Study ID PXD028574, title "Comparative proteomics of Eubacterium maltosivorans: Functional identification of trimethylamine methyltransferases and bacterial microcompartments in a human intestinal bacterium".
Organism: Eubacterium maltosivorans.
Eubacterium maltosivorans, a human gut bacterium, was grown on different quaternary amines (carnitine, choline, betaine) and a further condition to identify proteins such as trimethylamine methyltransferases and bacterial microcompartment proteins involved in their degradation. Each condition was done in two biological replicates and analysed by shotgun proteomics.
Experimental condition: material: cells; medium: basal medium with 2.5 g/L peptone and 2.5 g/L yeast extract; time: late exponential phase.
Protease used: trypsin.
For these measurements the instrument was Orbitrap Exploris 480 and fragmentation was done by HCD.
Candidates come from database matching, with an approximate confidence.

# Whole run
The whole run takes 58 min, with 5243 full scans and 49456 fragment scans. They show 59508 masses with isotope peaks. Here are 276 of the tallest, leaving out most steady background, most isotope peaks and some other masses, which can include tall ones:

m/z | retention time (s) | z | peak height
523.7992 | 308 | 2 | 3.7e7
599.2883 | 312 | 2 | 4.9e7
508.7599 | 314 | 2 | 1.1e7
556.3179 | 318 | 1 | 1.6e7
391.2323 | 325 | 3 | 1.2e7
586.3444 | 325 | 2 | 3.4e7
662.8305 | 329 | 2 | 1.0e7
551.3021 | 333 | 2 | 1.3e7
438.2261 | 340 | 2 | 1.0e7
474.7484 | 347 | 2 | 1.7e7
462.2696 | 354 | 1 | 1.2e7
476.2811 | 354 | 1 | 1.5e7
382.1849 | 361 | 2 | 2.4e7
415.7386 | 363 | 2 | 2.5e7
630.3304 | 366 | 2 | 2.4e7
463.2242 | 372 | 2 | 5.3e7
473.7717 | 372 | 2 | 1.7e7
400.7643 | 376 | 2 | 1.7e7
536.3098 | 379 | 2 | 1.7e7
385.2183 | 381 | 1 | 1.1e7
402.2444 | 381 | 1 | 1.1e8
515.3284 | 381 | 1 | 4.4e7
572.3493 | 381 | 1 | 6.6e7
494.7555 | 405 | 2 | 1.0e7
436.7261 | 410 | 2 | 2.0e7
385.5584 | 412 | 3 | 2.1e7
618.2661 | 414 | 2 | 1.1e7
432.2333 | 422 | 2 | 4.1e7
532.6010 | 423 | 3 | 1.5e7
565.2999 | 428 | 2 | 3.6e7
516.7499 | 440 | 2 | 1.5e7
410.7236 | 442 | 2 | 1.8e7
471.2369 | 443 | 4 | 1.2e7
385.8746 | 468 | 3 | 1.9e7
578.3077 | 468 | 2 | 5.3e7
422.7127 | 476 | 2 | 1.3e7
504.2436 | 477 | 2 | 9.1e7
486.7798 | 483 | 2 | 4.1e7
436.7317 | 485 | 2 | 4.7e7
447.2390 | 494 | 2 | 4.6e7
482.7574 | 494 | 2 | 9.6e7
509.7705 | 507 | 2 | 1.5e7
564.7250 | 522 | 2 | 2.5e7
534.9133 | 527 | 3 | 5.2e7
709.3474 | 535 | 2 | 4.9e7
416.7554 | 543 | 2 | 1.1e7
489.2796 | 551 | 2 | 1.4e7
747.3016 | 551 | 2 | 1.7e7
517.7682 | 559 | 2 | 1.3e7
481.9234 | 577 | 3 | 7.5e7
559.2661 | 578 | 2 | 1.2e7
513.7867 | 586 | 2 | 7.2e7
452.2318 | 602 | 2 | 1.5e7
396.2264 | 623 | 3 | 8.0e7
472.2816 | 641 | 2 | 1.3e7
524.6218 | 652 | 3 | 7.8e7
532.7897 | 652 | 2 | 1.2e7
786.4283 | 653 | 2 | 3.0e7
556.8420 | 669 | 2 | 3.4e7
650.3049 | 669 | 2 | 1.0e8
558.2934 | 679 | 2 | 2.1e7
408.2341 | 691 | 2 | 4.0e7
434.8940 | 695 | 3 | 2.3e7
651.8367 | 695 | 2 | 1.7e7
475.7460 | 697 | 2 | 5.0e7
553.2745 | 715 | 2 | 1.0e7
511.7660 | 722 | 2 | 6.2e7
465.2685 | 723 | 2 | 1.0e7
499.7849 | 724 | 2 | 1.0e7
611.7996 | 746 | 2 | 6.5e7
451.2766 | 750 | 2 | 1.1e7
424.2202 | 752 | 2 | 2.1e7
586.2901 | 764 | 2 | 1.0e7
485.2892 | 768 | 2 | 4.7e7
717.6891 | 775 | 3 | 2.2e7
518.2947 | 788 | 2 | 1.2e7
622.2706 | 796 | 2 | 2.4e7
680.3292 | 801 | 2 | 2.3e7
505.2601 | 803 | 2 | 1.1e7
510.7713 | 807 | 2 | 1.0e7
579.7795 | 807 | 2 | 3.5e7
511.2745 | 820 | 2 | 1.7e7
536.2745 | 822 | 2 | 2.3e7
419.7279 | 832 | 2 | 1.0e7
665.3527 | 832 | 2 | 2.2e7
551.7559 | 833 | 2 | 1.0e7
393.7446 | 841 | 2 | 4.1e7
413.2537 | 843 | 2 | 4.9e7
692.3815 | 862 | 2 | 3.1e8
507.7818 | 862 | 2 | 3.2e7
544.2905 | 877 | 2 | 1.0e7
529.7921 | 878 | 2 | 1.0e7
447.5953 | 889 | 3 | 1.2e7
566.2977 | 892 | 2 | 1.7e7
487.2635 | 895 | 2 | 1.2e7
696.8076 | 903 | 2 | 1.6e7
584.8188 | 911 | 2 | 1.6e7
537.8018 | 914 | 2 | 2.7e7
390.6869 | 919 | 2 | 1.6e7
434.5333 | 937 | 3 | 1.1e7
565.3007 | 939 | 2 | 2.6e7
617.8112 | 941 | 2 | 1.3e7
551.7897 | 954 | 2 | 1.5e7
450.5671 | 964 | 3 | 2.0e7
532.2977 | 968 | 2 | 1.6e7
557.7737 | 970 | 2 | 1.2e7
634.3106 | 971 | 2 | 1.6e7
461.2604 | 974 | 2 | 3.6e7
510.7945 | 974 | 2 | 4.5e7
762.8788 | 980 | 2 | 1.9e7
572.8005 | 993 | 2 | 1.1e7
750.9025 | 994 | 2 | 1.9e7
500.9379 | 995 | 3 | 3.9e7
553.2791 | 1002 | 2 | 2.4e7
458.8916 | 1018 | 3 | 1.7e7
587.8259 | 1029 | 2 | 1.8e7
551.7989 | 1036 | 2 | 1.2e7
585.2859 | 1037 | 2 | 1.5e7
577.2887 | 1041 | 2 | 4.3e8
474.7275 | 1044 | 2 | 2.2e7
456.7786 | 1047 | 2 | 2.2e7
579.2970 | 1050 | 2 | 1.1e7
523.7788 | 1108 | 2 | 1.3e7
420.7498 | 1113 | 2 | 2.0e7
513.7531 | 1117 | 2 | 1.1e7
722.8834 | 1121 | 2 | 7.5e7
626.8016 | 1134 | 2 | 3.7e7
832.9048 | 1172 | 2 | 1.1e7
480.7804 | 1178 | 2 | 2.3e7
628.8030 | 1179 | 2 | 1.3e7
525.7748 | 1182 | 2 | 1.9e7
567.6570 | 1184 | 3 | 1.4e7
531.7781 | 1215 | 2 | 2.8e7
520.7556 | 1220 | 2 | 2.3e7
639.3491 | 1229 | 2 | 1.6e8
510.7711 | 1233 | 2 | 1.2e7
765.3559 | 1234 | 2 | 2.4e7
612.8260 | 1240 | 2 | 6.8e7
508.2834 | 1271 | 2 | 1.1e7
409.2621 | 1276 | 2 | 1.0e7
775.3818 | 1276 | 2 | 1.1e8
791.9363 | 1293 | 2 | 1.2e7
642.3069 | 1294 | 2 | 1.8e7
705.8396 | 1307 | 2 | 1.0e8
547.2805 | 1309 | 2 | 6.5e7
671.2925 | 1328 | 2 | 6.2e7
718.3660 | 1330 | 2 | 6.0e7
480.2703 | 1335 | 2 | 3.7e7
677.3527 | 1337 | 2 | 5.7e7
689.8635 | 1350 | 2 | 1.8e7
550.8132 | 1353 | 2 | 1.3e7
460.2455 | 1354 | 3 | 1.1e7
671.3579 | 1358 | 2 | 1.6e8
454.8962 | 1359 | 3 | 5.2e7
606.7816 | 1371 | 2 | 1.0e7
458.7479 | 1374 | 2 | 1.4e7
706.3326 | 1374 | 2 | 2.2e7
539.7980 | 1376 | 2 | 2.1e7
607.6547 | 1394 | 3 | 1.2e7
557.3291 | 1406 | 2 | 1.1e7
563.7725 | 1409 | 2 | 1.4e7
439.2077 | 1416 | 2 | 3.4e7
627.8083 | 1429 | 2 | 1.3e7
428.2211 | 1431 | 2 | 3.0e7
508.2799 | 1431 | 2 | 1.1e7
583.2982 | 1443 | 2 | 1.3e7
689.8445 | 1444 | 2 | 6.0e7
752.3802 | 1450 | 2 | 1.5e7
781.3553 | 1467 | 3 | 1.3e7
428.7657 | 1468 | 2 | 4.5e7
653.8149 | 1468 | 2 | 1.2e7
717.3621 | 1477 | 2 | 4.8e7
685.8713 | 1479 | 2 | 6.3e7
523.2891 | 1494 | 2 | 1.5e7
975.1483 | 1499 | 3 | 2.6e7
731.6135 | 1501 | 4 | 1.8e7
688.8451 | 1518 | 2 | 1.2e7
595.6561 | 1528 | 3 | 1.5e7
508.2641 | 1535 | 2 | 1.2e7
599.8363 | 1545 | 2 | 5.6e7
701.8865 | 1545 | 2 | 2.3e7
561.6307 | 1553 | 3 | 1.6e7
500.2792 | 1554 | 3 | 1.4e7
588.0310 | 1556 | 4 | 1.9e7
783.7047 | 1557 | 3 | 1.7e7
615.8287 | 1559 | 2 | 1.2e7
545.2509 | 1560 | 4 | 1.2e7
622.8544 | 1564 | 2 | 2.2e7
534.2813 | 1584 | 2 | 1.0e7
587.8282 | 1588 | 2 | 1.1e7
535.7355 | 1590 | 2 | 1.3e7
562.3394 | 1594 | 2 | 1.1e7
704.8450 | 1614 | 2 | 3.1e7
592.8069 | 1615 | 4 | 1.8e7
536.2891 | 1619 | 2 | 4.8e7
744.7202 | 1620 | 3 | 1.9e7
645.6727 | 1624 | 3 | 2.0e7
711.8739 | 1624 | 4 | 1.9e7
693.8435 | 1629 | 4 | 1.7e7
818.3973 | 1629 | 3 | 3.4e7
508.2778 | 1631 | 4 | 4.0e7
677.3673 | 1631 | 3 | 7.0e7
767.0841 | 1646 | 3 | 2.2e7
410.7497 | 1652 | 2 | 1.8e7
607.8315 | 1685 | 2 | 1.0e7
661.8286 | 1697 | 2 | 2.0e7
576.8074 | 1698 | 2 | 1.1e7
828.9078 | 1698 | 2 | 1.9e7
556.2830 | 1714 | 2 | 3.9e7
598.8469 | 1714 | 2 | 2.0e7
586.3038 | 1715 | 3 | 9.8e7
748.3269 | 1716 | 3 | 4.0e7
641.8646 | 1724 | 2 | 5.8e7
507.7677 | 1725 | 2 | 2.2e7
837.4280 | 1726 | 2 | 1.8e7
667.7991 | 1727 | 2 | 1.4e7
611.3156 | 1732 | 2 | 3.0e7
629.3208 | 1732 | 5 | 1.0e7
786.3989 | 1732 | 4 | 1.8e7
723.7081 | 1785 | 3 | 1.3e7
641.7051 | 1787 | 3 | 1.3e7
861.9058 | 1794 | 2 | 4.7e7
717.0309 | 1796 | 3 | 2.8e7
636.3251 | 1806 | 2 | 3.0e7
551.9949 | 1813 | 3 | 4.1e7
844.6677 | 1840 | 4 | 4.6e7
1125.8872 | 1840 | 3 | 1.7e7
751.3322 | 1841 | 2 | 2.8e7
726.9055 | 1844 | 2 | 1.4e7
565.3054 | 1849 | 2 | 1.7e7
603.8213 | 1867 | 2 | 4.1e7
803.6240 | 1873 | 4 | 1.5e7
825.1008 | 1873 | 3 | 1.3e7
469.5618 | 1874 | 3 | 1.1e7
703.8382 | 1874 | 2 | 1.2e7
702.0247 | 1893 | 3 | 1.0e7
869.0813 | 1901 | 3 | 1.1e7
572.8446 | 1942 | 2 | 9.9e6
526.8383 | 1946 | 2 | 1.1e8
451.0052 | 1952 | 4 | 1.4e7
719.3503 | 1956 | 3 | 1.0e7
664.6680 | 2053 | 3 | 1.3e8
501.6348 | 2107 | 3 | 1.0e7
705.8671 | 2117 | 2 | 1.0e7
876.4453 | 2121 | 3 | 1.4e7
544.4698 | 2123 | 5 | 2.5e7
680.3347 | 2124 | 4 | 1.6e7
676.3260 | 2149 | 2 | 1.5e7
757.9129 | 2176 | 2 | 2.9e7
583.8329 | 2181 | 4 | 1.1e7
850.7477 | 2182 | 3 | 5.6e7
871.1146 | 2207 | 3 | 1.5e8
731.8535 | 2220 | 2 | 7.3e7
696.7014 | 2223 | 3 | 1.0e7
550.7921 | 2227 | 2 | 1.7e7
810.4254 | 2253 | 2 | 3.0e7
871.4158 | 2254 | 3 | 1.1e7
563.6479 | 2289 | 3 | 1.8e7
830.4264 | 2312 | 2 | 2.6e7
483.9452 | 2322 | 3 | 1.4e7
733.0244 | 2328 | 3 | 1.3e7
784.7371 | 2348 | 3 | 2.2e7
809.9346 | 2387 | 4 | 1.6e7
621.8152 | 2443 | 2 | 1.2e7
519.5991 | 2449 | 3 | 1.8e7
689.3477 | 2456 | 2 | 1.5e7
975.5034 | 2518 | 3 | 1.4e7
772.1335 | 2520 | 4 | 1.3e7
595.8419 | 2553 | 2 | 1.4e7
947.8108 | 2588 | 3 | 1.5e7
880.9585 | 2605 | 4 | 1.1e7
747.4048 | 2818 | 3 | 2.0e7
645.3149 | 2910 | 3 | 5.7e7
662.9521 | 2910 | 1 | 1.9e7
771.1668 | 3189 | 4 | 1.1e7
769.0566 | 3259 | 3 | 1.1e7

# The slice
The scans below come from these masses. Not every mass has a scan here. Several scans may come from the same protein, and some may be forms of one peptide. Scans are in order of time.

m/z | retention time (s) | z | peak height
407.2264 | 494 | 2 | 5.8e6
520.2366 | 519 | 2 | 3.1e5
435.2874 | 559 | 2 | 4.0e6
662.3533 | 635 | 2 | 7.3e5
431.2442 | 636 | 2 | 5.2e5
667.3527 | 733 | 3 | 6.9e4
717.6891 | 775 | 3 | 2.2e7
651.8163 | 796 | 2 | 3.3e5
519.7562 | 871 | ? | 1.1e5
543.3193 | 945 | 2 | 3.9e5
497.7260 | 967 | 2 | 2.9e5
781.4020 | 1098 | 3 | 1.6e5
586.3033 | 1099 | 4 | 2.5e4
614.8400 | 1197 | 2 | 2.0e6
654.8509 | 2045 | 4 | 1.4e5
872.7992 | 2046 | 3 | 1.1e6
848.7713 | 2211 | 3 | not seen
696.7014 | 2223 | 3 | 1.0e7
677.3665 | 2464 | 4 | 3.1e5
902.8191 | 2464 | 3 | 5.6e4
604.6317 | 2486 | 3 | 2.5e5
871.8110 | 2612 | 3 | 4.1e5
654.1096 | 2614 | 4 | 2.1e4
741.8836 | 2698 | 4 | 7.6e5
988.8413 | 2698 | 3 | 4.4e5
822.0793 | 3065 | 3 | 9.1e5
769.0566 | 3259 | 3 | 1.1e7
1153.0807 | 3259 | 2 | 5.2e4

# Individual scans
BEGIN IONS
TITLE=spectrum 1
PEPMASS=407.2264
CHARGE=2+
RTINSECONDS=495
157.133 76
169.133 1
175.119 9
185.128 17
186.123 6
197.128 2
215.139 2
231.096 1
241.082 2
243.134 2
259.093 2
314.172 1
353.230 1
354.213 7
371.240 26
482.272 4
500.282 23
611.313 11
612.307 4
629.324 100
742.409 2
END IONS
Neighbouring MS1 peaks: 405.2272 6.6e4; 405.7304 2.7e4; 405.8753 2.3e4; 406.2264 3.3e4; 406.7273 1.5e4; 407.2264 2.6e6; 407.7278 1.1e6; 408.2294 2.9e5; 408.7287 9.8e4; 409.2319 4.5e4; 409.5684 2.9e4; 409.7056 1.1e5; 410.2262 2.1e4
Matches:
  AIEEPVR, firm
Protein: Chaperonin GroEL (groL, A0A4P9CBZ7)
Peak identities:
y5	629.32
a2	157.13
y3	371.24
y4	500.28
b2	185.13
y5-H2O	611.31
y1	175.12
y3-NH3	354.21
y4-H2O	482.27
int EE-H2O	241.08
int IE-CO	215.14
y6	742.41
int EE	259.09
int PV	197.13
int IE	243.13
int EE-CO	231.10
int PV-CO	169.13
b3	314.17
y3-H2O	353.23

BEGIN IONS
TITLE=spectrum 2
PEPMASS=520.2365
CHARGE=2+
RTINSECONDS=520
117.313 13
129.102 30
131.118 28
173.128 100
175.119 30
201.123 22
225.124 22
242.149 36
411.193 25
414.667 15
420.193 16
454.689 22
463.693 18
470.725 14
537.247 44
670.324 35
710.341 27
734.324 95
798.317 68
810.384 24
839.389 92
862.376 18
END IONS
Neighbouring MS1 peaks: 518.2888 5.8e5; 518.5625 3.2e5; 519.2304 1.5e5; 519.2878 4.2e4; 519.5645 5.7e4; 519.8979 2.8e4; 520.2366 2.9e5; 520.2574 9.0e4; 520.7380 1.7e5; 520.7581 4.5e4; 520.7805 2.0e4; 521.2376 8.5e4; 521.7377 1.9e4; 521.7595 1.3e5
Matches:
  IQNM(ox)GGTM(ox)R, good
Protein: CTP synthase (pyrG, A0A4P9CAG8)
Peak identities:
y7-CH4SO	734.32
y7	798.32
y5	537.25
b2	242.15
y1	175.12
y8-H2O++	454.69
b2-NH3	225.12
y8-CH4SO	862.38
y8++	463.69

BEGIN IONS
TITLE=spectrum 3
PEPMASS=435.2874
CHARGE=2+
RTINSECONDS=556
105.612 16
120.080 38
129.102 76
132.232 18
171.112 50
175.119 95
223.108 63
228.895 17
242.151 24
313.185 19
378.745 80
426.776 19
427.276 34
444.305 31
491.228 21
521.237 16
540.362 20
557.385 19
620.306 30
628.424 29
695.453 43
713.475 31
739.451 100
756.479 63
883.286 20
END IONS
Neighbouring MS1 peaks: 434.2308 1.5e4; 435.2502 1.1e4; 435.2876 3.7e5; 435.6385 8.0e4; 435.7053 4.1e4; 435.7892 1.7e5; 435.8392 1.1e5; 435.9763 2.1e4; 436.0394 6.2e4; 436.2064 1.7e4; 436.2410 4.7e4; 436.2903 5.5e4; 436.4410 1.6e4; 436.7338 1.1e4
Matches:
  IGAAIIRR, firm
Protein: Chaperonin GroEL (groL, A0A4P9CBZ7)
Peak identities:
y7-NH3	739.45
y1	175.12
y7++	378.75
y7	756.48
b2	171.11
b7	695.45
y3-NH3	427.28
y3	444.31
y5	628.42
b3	242.15
y4-NH3	540.36
b4	313.19
y4	557.39
precursor-NH3++	426.78

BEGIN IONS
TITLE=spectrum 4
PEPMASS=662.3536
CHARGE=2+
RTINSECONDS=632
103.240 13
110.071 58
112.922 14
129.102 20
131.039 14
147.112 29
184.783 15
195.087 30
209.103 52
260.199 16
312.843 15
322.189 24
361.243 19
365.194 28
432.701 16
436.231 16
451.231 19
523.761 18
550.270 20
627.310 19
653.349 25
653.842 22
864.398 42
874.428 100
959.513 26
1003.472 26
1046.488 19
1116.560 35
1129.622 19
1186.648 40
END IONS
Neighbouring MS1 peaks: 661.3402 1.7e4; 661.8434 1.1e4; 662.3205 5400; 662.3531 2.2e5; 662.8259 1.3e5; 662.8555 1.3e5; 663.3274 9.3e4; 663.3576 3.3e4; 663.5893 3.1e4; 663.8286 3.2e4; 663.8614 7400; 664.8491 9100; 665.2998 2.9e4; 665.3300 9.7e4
Matches:
  HGGIANNAEVTIK, firm
Protein: CTP synthase (pyrG, A0A4P9CAG8)
Peak identities:
H immonium	110.07
b9	864.40
y12	1186.65
b2	195.09
y1	147.11
b4	365.19
y9	959.51
precursor-H2O++	653.35
y6-NH3++	322.19
precursor-NH3++	653.84
b6	550.27
y1-H2O	129.10
b11-H2O	1046.49
y3	361.24
y11	1129.62
b11-H2O++	523.76
y2	260.20
b5	436.23
b9++	432.70

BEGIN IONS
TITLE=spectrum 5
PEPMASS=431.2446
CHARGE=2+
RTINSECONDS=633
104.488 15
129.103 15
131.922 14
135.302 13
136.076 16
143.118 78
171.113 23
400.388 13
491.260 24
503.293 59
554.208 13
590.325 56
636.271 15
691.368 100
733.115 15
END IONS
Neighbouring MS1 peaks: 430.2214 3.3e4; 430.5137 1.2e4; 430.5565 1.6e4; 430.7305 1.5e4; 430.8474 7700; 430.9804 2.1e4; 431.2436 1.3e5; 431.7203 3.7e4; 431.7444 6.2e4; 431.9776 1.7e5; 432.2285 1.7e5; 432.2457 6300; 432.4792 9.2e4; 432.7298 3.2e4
Matches:
  GITSASLGR, good
Protein: CTP synthase (pyrG, A0A4P9CAG8)
Peak identities:
y7	691.37
a2	143.12
y5	503.29
y6	590.33
b2	171.11

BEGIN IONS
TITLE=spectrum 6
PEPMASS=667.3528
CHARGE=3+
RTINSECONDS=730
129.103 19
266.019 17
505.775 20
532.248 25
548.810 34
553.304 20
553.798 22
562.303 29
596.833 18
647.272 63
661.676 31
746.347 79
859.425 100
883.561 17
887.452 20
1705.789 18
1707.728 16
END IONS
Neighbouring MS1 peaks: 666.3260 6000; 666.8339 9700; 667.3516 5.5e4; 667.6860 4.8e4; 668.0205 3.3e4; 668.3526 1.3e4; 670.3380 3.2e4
Matches:
  QVKVDKDNTIIVDGQGDR, tentative
Protein: Chaperonin GroEL (groL, A0A4P9CBZ7), if the peptide is right
Peak identities:
y8	859.43
y7	746.35
y6	647.27
precursor-NH3+++	661.68
b10-H2O++	562.30
y5	532.25
b9-H2O++	505.78
b5-NH3	553.30

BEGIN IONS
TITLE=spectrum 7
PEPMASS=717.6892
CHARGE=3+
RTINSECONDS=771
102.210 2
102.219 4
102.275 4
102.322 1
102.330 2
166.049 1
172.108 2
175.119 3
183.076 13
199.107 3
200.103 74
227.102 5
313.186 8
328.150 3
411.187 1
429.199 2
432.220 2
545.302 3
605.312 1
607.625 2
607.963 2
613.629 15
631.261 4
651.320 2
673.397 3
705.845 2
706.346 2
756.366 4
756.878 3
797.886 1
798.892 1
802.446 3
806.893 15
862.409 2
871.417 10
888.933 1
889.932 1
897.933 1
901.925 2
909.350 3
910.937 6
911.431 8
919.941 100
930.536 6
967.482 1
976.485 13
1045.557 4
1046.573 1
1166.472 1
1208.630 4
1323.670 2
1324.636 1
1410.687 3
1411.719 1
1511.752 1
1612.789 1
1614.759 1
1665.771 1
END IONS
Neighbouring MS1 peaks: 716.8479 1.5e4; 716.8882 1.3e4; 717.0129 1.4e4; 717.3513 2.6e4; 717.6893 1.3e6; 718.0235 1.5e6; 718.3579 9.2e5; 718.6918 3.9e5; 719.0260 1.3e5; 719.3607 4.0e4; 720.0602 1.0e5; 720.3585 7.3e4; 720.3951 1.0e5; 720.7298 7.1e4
Matches:
  AQIPETTSDYDKEKLQER, firm
Protein: Chaperonin GroEL (groL, A0A4P9CBZ7)
Peak identities:
y15++	919.94
b2	200.10
y13++	806.89
y15+++	613.63
b2-NH3	183.08
y16++	976.49
y14++	871.42
y15-NH3++	911.43
b3	313.19
y15-H2O++	910.94
y7	930.54
int PE	227.10
y9	1208.63
y12++	756.37
y8	1045.56
y5	673.40
y6	802.45
int PE-CO	199.11
int PET	328.15
y11	1410.69
y4	545.30
y1	175.12
a2	172.11
y14-H2O++	862.41
y11++ iso1	706.35
y16+++	651.32
y3	432.22
y11++	705.85
y10	1323.67
int PETT	429.20
y12	1511.75
y13	1612.79
y13-H2O++	797.89
y16-H2O++	967.48

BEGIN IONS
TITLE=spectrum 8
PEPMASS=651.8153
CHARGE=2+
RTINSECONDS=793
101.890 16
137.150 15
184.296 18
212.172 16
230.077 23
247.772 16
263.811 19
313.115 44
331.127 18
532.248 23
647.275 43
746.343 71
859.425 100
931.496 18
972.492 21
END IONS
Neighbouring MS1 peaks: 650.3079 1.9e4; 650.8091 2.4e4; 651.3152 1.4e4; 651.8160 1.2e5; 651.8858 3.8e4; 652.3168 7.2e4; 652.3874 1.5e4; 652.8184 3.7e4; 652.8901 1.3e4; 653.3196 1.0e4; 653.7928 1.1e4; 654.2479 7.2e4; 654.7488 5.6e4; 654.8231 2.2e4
Matches:
  DNTIIVDGQGDR, firm
Protein: Chaperonin GroEL (groL, A0A4P9CBZ7)
Peak identities:
y8	859.43
y7	746.34
b3-H2O	313.12
y6	647.28
y5	532.25
b2	230.08
b3	331.13

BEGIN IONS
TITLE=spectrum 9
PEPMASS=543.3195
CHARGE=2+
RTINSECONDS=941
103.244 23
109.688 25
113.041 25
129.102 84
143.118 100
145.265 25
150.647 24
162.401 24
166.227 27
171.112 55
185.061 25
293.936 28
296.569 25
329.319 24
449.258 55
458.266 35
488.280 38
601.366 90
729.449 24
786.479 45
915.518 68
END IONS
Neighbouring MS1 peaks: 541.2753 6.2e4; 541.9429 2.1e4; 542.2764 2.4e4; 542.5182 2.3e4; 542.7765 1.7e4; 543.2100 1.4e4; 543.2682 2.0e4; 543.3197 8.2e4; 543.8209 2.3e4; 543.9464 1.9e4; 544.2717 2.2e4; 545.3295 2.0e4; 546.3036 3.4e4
Matches:
  GIEGKIEAIR, firm
Protein: CTP synthase (pyrG, A0A4P9CAG8)
Peak identities:
a2	143.12
y5	601.37
y8	915.52
y8-H2O++	449.26
b2	171.11
y7	786.48
y4	488.28
y8++	458.27
y6	729.45

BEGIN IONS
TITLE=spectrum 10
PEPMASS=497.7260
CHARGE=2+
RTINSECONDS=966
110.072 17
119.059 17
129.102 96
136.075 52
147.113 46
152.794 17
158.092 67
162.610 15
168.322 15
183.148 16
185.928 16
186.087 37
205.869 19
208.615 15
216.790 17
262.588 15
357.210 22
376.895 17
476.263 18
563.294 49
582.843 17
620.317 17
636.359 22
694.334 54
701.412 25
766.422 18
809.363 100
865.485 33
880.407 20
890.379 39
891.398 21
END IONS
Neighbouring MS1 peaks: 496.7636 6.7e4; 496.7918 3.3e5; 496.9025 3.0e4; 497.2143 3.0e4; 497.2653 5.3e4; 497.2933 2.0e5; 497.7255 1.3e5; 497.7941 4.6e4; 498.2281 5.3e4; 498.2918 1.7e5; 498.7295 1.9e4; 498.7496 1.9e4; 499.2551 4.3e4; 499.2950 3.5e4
Matches:
  NADMSMLGR, firm
Protein: Chaperonin GroEL (groL, A0A4P9CBZ7)
Peak identities:
y7	809.36
a2	158.09
y6	694.33
y5	563.29
b2	186.09
y8	880.41
y4	476.26

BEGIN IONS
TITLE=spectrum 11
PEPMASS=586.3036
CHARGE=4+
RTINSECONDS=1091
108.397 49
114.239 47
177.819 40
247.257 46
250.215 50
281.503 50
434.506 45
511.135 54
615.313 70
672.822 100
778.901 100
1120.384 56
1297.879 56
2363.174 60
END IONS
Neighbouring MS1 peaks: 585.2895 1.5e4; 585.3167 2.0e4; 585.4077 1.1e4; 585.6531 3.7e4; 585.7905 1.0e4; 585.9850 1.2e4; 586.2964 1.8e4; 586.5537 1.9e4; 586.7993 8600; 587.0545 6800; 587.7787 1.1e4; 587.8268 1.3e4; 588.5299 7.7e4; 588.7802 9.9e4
Matches:
  VDKDNTIIVDGQGDRAIVEER, tentative
Protein: Chaperonin GroEL (groL, A0A4P9CBZ7), if the peptide is right
Peak identities:
y14++	778.90
y12++	672.82
y11++	615.31

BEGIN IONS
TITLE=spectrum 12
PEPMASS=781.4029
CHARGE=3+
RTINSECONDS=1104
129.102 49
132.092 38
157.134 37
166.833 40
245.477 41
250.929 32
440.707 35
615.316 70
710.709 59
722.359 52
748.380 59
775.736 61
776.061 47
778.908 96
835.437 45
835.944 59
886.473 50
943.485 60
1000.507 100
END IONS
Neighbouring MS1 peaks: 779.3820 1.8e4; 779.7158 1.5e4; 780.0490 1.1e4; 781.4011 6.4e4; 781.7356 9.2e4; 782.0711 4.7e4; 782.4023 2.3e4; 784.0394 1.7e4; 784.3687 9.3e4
Matches:
  VDKDNTIIVDGQGDRAIVEER, good
Protein: Chaperonin GroEL (groL, A0A4P9CBZ7)
Peak identities:
y18++	1000.51
y14++	778.91
y11++	615.32
precursor-NH3+++	775.74
y20+++	748.38
y15++ iso1	835.94
y13++	722.36
y15++	835.44

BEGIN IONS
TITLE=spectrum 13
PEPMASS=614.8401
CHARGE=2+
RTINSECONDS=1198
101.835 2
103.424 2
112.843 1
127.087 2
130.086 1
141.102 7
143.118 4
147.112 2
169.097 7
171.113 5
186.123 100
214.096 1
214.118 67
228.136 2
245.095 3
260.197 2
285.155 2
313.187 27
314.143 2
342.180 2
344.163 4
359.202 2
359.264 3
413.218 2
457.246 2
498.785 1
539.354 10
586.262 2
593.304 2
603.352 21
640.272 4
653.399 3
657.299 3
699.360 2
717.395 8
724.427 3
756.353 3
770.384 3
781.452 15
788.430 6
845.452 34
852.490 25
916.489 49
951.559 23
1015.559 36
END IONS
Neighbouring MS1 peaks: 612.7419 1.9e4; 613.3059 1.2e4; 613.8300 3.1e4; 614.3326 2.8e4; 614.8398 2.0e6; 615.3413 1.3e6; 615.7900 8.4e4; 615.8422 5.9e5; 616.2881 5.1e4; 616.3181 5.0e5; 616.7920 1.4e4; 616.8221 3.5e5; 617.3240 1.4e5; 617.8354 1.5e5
Matches:
  NVVAGANPM(ox)VLK, firm
Protein: Chaperonin GroEL (groL, A0A4P9CBZ7)
Peak identities:
a2	186.12
b2	214.12
y9	916.49
y10	1015.56
y8	845.45
b3	313.19
y9-CH4SO	852.49
y10-CH4SO	951.56
y5	603.35
y8-CH4SO	781.45
y5-CH4SO	539.35
y6	717.40
y7	788.43
int VA	171.11
int PM(ox)V	344.16
int VA-CO	143.12
y3	359.26
int PM(ox)	245.10
y6-CH4SO	653.40
int PM(ox)VL	457.25
y1	147.11
int VAG	228.14
y6++	359.20
int AGAN	314.14
y2	260.20
y1-NH3	130.09

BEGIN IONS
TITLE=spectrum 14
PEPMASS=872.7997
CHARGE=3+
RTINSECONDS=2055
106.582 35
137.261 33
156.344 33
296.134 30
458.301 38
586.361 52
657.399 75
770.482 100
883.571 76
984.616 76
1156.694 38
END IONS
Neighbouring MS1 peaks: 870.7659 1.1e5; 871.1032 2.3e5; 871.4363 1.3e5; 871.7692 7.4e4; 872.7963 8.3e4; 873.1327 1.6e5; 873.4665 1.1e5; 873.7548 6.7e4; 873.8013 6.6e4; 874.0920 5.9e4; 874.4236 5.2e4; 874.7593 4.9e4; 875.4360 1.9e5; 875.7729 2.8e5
Matches:
  EVATKTNDVAGDGTTTATLLAQAIVR, good
Protein: Chaperonin GroEL (groL, A0A4P9CBZ7)
Peak identities:
y7	770.48
y8	883.57
y9	984.62
y6	657.40
y5	586.36
y4	458.30
y11	1156.69

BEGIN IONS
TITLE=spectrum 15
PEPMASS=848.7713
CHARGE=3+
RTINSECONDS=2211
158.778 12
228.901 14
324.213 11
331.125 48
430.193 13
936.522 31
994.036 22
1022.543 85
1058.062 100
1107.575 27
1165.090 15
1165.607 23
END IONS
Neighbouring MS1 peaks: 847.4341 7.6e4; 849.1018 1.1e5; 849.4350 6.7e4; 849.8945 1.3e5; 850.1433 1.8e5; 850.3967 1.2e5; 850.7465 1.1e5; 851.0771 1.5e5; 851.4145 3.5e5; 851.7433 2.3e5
Matches:
  TNDVAGDGTTTATLLAQAIVREGNR, good
Protein: Chaperonin GroEL (groL, A0A4P9CBZ7)
Peak identities:
y21++	1058.06
y20++	1022.54
b3	331.13
y18++	936.52
y19++	994.04
b4	430.19

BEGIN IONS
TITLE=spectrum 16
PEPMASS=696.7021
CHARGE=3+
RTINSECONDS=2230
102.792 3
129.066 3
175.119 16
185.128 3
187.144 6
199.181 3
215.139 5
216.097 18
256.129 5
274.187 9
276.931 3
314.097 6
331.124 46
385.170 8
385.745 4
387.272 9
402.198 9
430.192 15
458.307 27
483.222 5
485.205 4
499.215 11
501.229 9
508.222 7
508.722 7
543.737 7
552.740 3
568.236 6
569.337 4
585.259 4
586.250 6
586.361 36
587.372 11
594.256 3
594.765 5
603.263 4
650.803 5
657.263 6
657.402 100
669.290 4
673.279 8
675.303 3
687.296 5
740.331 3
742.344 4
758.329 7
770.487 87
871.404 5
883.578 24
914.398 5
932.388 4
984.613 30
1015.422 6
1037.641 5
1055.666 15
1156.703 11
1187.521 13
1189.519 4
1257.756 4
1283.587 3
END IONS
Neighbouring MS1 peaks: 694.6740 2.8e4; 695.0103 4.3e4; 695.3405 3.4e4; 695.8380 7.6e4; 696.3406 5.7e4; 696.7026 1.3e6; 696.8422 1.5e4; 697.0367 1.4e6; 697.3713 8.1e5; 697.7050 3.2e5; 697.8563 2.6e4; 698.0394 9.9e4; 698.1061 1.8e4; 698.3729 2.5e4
Against scan 14, the neutral mass is about 528.29 Da lighter. The peaks in common include that scan's y4, y5, y6, y7, y8, y9 and y11.
Matches:
  TNDVAGDGTTTATLLAQAIVR, firm
Protein: Chaperonin GroEL (groL, A0A4P9CBZ7)
Peak identities:
y6	657.40
y7	770.49
b3	331.12
y5	586.36
y9	984.61
y4	458.31
y8	883.58
b2	216.10
y1	175.12
b4	430.19
y10	1055.67
b13-H2O	1187.52
y11	1156.70
y3	387.27
a4	402.20
b5	501.23
y2	274.19
b7	673.28
int TL-CO	187.14
b3-NH3	314.10
b11-H2O	1015.42
y10-H2O	1037.64
int TL	215.14
b5-H2O	483.22
b10	932.39
y12	1257.76
y7++	385.75
y5-NH3	569.34
int AG	129.07
int LA	185.13

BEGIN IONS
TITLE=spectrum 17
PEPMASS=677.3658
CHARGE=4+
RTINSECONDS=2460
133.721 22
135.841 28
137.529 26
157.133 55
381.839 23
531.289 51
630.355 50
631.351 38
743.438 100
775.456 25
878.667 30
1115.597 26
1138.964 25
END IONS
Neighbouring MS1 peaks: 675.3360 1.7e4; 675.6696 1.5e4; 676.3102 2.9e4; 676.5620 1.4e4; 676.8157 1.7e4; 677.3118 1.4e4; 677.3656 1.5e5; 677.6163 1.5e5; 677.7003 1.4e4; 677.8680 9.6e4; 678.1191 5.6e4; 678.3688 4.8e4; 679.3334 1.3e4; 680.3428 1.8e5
Matches:
  AIEEPVRQIAENAGLEGSVIVNELR, tentative
Protein: Chaperonin GroEL (groL, A0A4P9CBZ7), if the peptide is right
Peak identities:
y6	743.44
a2	157.13
y4	531.29
y5	630.36
y10	1115.60

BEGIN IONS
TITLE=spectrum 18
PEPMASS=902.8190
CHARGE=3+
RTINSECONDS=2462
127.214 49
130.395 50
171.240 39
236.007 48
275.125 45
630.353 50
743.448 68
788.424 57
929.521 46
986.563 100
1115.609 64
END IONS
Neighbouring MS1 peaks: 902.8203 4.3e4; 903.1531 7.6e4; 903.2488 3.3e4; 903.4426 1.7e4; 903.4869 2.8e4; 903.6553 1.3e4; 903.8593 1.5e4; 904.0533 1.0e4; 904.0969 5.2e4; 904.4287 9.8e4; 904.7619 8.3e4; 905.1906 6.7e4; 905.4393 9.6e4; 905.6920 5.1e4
Matches:
  AIEEPVRQIAENAGLEGSVIVNELR, tentative
Protein: Chaperonin GroEL (groL, A0A4P9CBZ7), if the peptide is right
Peak identities:
y9	986.56
y6	743.45
y10	1115.61
y5	630.35

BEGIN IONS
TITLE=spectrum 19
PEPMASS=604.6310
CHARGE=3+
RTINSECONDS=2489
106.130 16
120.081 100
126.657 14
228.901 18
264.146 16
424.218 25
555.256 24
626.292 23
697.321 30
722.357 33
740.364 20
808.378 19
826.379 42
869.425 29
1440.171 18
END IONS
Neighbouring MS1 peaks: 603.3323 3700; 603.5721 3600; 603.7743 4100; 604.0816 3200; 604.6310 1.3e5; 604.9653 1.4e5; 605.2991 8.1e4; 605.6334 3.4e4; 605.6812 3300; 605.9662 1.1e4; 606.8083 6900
Matches:
  AHPLFSSFVEAAMNYK, good
Protein: CTP synthase (pyrG, A0A4P9CAG8)
Peak identities:
F immonium	120.08
y7	826.38
b7-H2O	722.36
y6	697.32
b8-H2O	869.43
y3	424.22
y4	555.26
y5	626.29
b7	740.36
y7-H2O	808.38

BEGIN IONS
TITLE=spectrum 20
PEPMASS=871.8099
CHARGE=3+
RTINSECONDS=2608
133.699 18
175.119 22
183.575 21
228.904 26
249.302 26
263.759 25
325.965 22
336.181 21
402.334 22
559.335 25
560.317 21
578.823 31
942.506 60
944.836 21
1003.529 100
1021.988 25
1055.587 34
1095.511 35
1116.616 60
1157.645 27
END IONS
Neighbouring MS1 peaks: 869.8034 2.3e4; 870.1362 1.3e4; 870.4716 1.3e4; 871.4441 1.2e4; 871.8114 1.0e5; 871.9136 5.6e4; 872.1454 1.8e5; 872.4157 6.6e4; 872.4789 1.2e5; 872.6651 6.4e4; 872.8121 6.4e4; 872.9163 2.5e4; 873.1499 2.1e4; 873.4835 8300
Matches:
  KAMLQDIAALTGGQVISEEVGLELK, good
Protein: Chaperonin GroEL (groL, A0A4P9CBZ7)
Peak identities:
y9	1003.53
y10	1116.62
b9	942.51
b10	1055.59
b11++	578.82

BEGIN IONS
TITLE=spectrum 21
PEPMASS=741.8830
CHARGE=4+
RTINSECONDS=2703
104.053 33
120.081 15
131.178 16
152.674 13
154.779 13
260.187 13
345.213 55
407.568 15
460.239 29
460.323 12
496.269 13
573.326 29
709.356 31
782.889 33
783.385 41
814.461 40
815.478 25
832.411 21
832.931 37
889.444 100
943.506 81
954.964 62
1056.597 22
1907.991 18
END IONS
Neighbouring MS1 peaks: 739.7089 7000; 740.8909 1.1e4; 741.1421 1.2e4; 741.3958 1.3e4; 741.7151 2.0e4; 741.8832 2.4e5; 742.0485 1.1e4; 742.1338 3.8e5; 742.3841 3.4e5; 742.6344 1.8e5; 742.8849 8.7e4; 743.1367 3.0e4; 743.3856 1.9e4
Matches:
  KKENGIGFNAATGEFVNMIEAGIIDPTK, good
Protein: Chaperonin GroEL (groL, A0A4P9CBZ7)
Peak identities:
b17++	889.44
y9	943.51
b18++	954.96
y3	345.21
b15++ iso1	783.39
y8	814.46
M immonium	104.05
b15++	782.89
b14++	709.36
y4	460.24
y5	573.33
y10	1056.60
F immonium	120.08

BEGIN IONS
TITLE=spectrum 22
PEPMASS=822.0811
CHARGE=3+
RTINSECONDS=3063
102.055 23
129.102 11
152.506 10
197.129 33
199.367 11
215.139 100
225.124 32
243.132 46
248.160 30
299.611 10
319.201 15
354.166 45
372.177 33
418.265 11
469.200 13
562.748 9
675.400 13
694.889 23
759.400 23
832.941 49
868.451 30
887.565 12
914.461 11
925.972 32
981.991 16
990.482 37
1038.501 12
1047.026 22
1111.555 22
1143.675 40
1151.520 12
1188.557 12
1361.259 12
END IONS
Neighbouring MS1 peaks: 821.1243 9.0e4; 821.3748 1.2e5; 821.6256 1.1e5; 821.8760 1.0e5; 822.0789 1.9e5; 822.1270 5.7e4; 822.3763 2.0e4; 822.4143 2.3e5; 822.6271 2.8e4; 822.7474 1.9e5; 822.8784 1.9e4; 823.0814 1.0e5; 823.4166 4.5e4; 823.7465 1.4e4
Matches:
  EIELEDAFENMGAQLVKEVATK, firm
Protein: Chaperonin GroEL (groL, A0A4P9CBZ7)
Peak identities:
a2	215.14
y15++	832.94
b2	243.13
b3-H2O	354.17
y11	1143.68
y18++	990.48
b3	372.18
b2-H2O	225.12
y17++	925.97
y16++	868.45
y2	248.16
y14++	759.40
y13++	694.89
a1	102.06
y19++	1047.03
y20++	1111.56
y18-NH3++	981.99
y3	319.20
y6	675.40
y19-NH3++	1038.50
y8	887.57
y4	418.27
y1-H2O	129.10

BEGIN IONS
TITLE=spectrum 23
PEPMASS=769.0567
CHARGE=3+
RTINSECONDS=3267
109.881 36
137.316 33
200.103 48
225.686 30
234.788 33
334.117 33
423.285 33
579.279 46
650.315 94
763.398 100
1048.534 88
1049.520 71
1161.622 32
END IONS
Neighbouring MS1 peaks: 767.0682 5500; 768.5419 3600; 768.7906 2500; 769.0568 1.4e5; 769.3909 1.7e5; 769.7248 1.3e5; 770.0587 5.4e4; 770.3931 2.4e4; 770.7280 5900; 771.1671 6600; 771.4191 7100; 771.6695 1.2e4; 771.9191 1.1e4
Matches:
  AQVASISAADTEIGDLIAEAMTK, good
Protein: Chaperonin GroEL (groL, A0A4P9CBZ7)
Peak identities:
y7	763.40
y6	650.32
y10	1048.53
b2	200.10
y5	579.28
y11	1161.62

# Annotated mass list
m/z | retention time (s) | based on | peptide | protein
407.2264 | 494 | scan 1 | AIEEPVR | groL
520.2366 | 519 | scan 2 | IQNM(ox)GGTM(ox)R | pyrG
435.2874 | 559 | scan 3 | IGAAIIRR | groL
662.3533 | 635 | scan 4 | HGGIANNAEVTIK | pyrG
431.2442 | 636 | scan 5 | GITSASLGR | pyrG
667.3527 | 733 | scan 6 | QVKVDKDNTIIVDGQGDR (uncertain) | groL, if the peptide is right
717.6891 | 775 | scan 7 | AQIPETTSDYDKEKLQER | groL
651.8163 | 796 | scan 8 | DNTIIVDGQGDR | groL
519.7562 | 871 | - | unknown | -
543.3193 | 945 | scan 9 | GIEGKIEAIR | pyrG
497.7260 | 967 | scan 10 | NADMSMLGR | groL
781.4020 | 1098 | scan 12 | VDKDNTIIVDGQGDRAIVEER | groL
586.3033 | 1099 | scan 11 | VDKDNTIIVDGQGDRAIVEER (uncertain) | groL, if the peptide is right
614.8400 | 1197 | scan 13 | NVVAGANPM(ox)VLK | groL
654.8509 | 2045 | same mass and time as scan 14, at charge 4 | EVATKTNDVAGDGTTTATLLAQAIVR | groL
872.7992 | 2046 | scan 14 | EVATKTNDVAGDGTTTATLLAQAIVR | groL
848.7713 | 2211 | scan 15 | TNDVAGDGTTTATLLAQAIVREGNR | groL
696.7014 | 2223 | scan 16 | TNDVAGDGTTTATLLAQAIVR | groL
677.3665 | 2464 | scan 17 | AIEEPVRQIAENAGLEGSVIVNELR (uncertain) | groL, if the peptide is right
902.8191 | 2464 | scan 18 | AIEEPVRQIAENAGLEGSVIVNELR (uncertain) | groL, if the peptide is right
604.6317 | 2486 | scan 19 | AHPLFSSFVEAAMNYK | pyrG
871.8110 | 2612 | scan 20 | KAMLQDIAALTGGQVISEEVGLELK | groL
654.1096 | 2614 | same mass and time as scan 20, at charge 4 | KAMLQDIAALTGGQVISEEVGLELK | groL
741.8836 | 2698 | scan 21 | KKENGIGFNAATGEFVNMIEAGIIDPTK | groL
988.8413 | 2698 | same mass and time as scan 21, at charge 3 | KKENGIGFNAATGEFVNMIEAGIIDPTK | groL
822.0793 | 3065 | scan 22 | EIELEDAFENMGAQLVKEVATK | groL
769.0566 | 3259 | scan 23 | AQVASISAADTEIGDLIAEAMTK | groL
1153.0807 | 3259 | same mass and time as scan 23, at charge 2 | AQVASISAADTEIGDLIAEAMTK | groL

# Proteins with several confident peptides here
- Scans 1, 3, 7, 8, 10, 12, 13, 14, 15, 16, 20, 21, 22 and 23: 14 peptides of Chaperonin GroEL (groL, A0A4P9CBZ7). These scans cover residues 58-116, 144-166, 284-317, 323-343, 349-366, 437-451 and 470-497 of its 542 residues. Scans 6, 11, 17 and 18 may belong here too.
- Scans 2, 4, 5, 9 and 19: 5 peptides of CTP synthase (pyrG, A0A4P9CAG8). These scans cover residues 19-27, 317-329, 361-370, 426-434 and 520-535 of its 540 residues.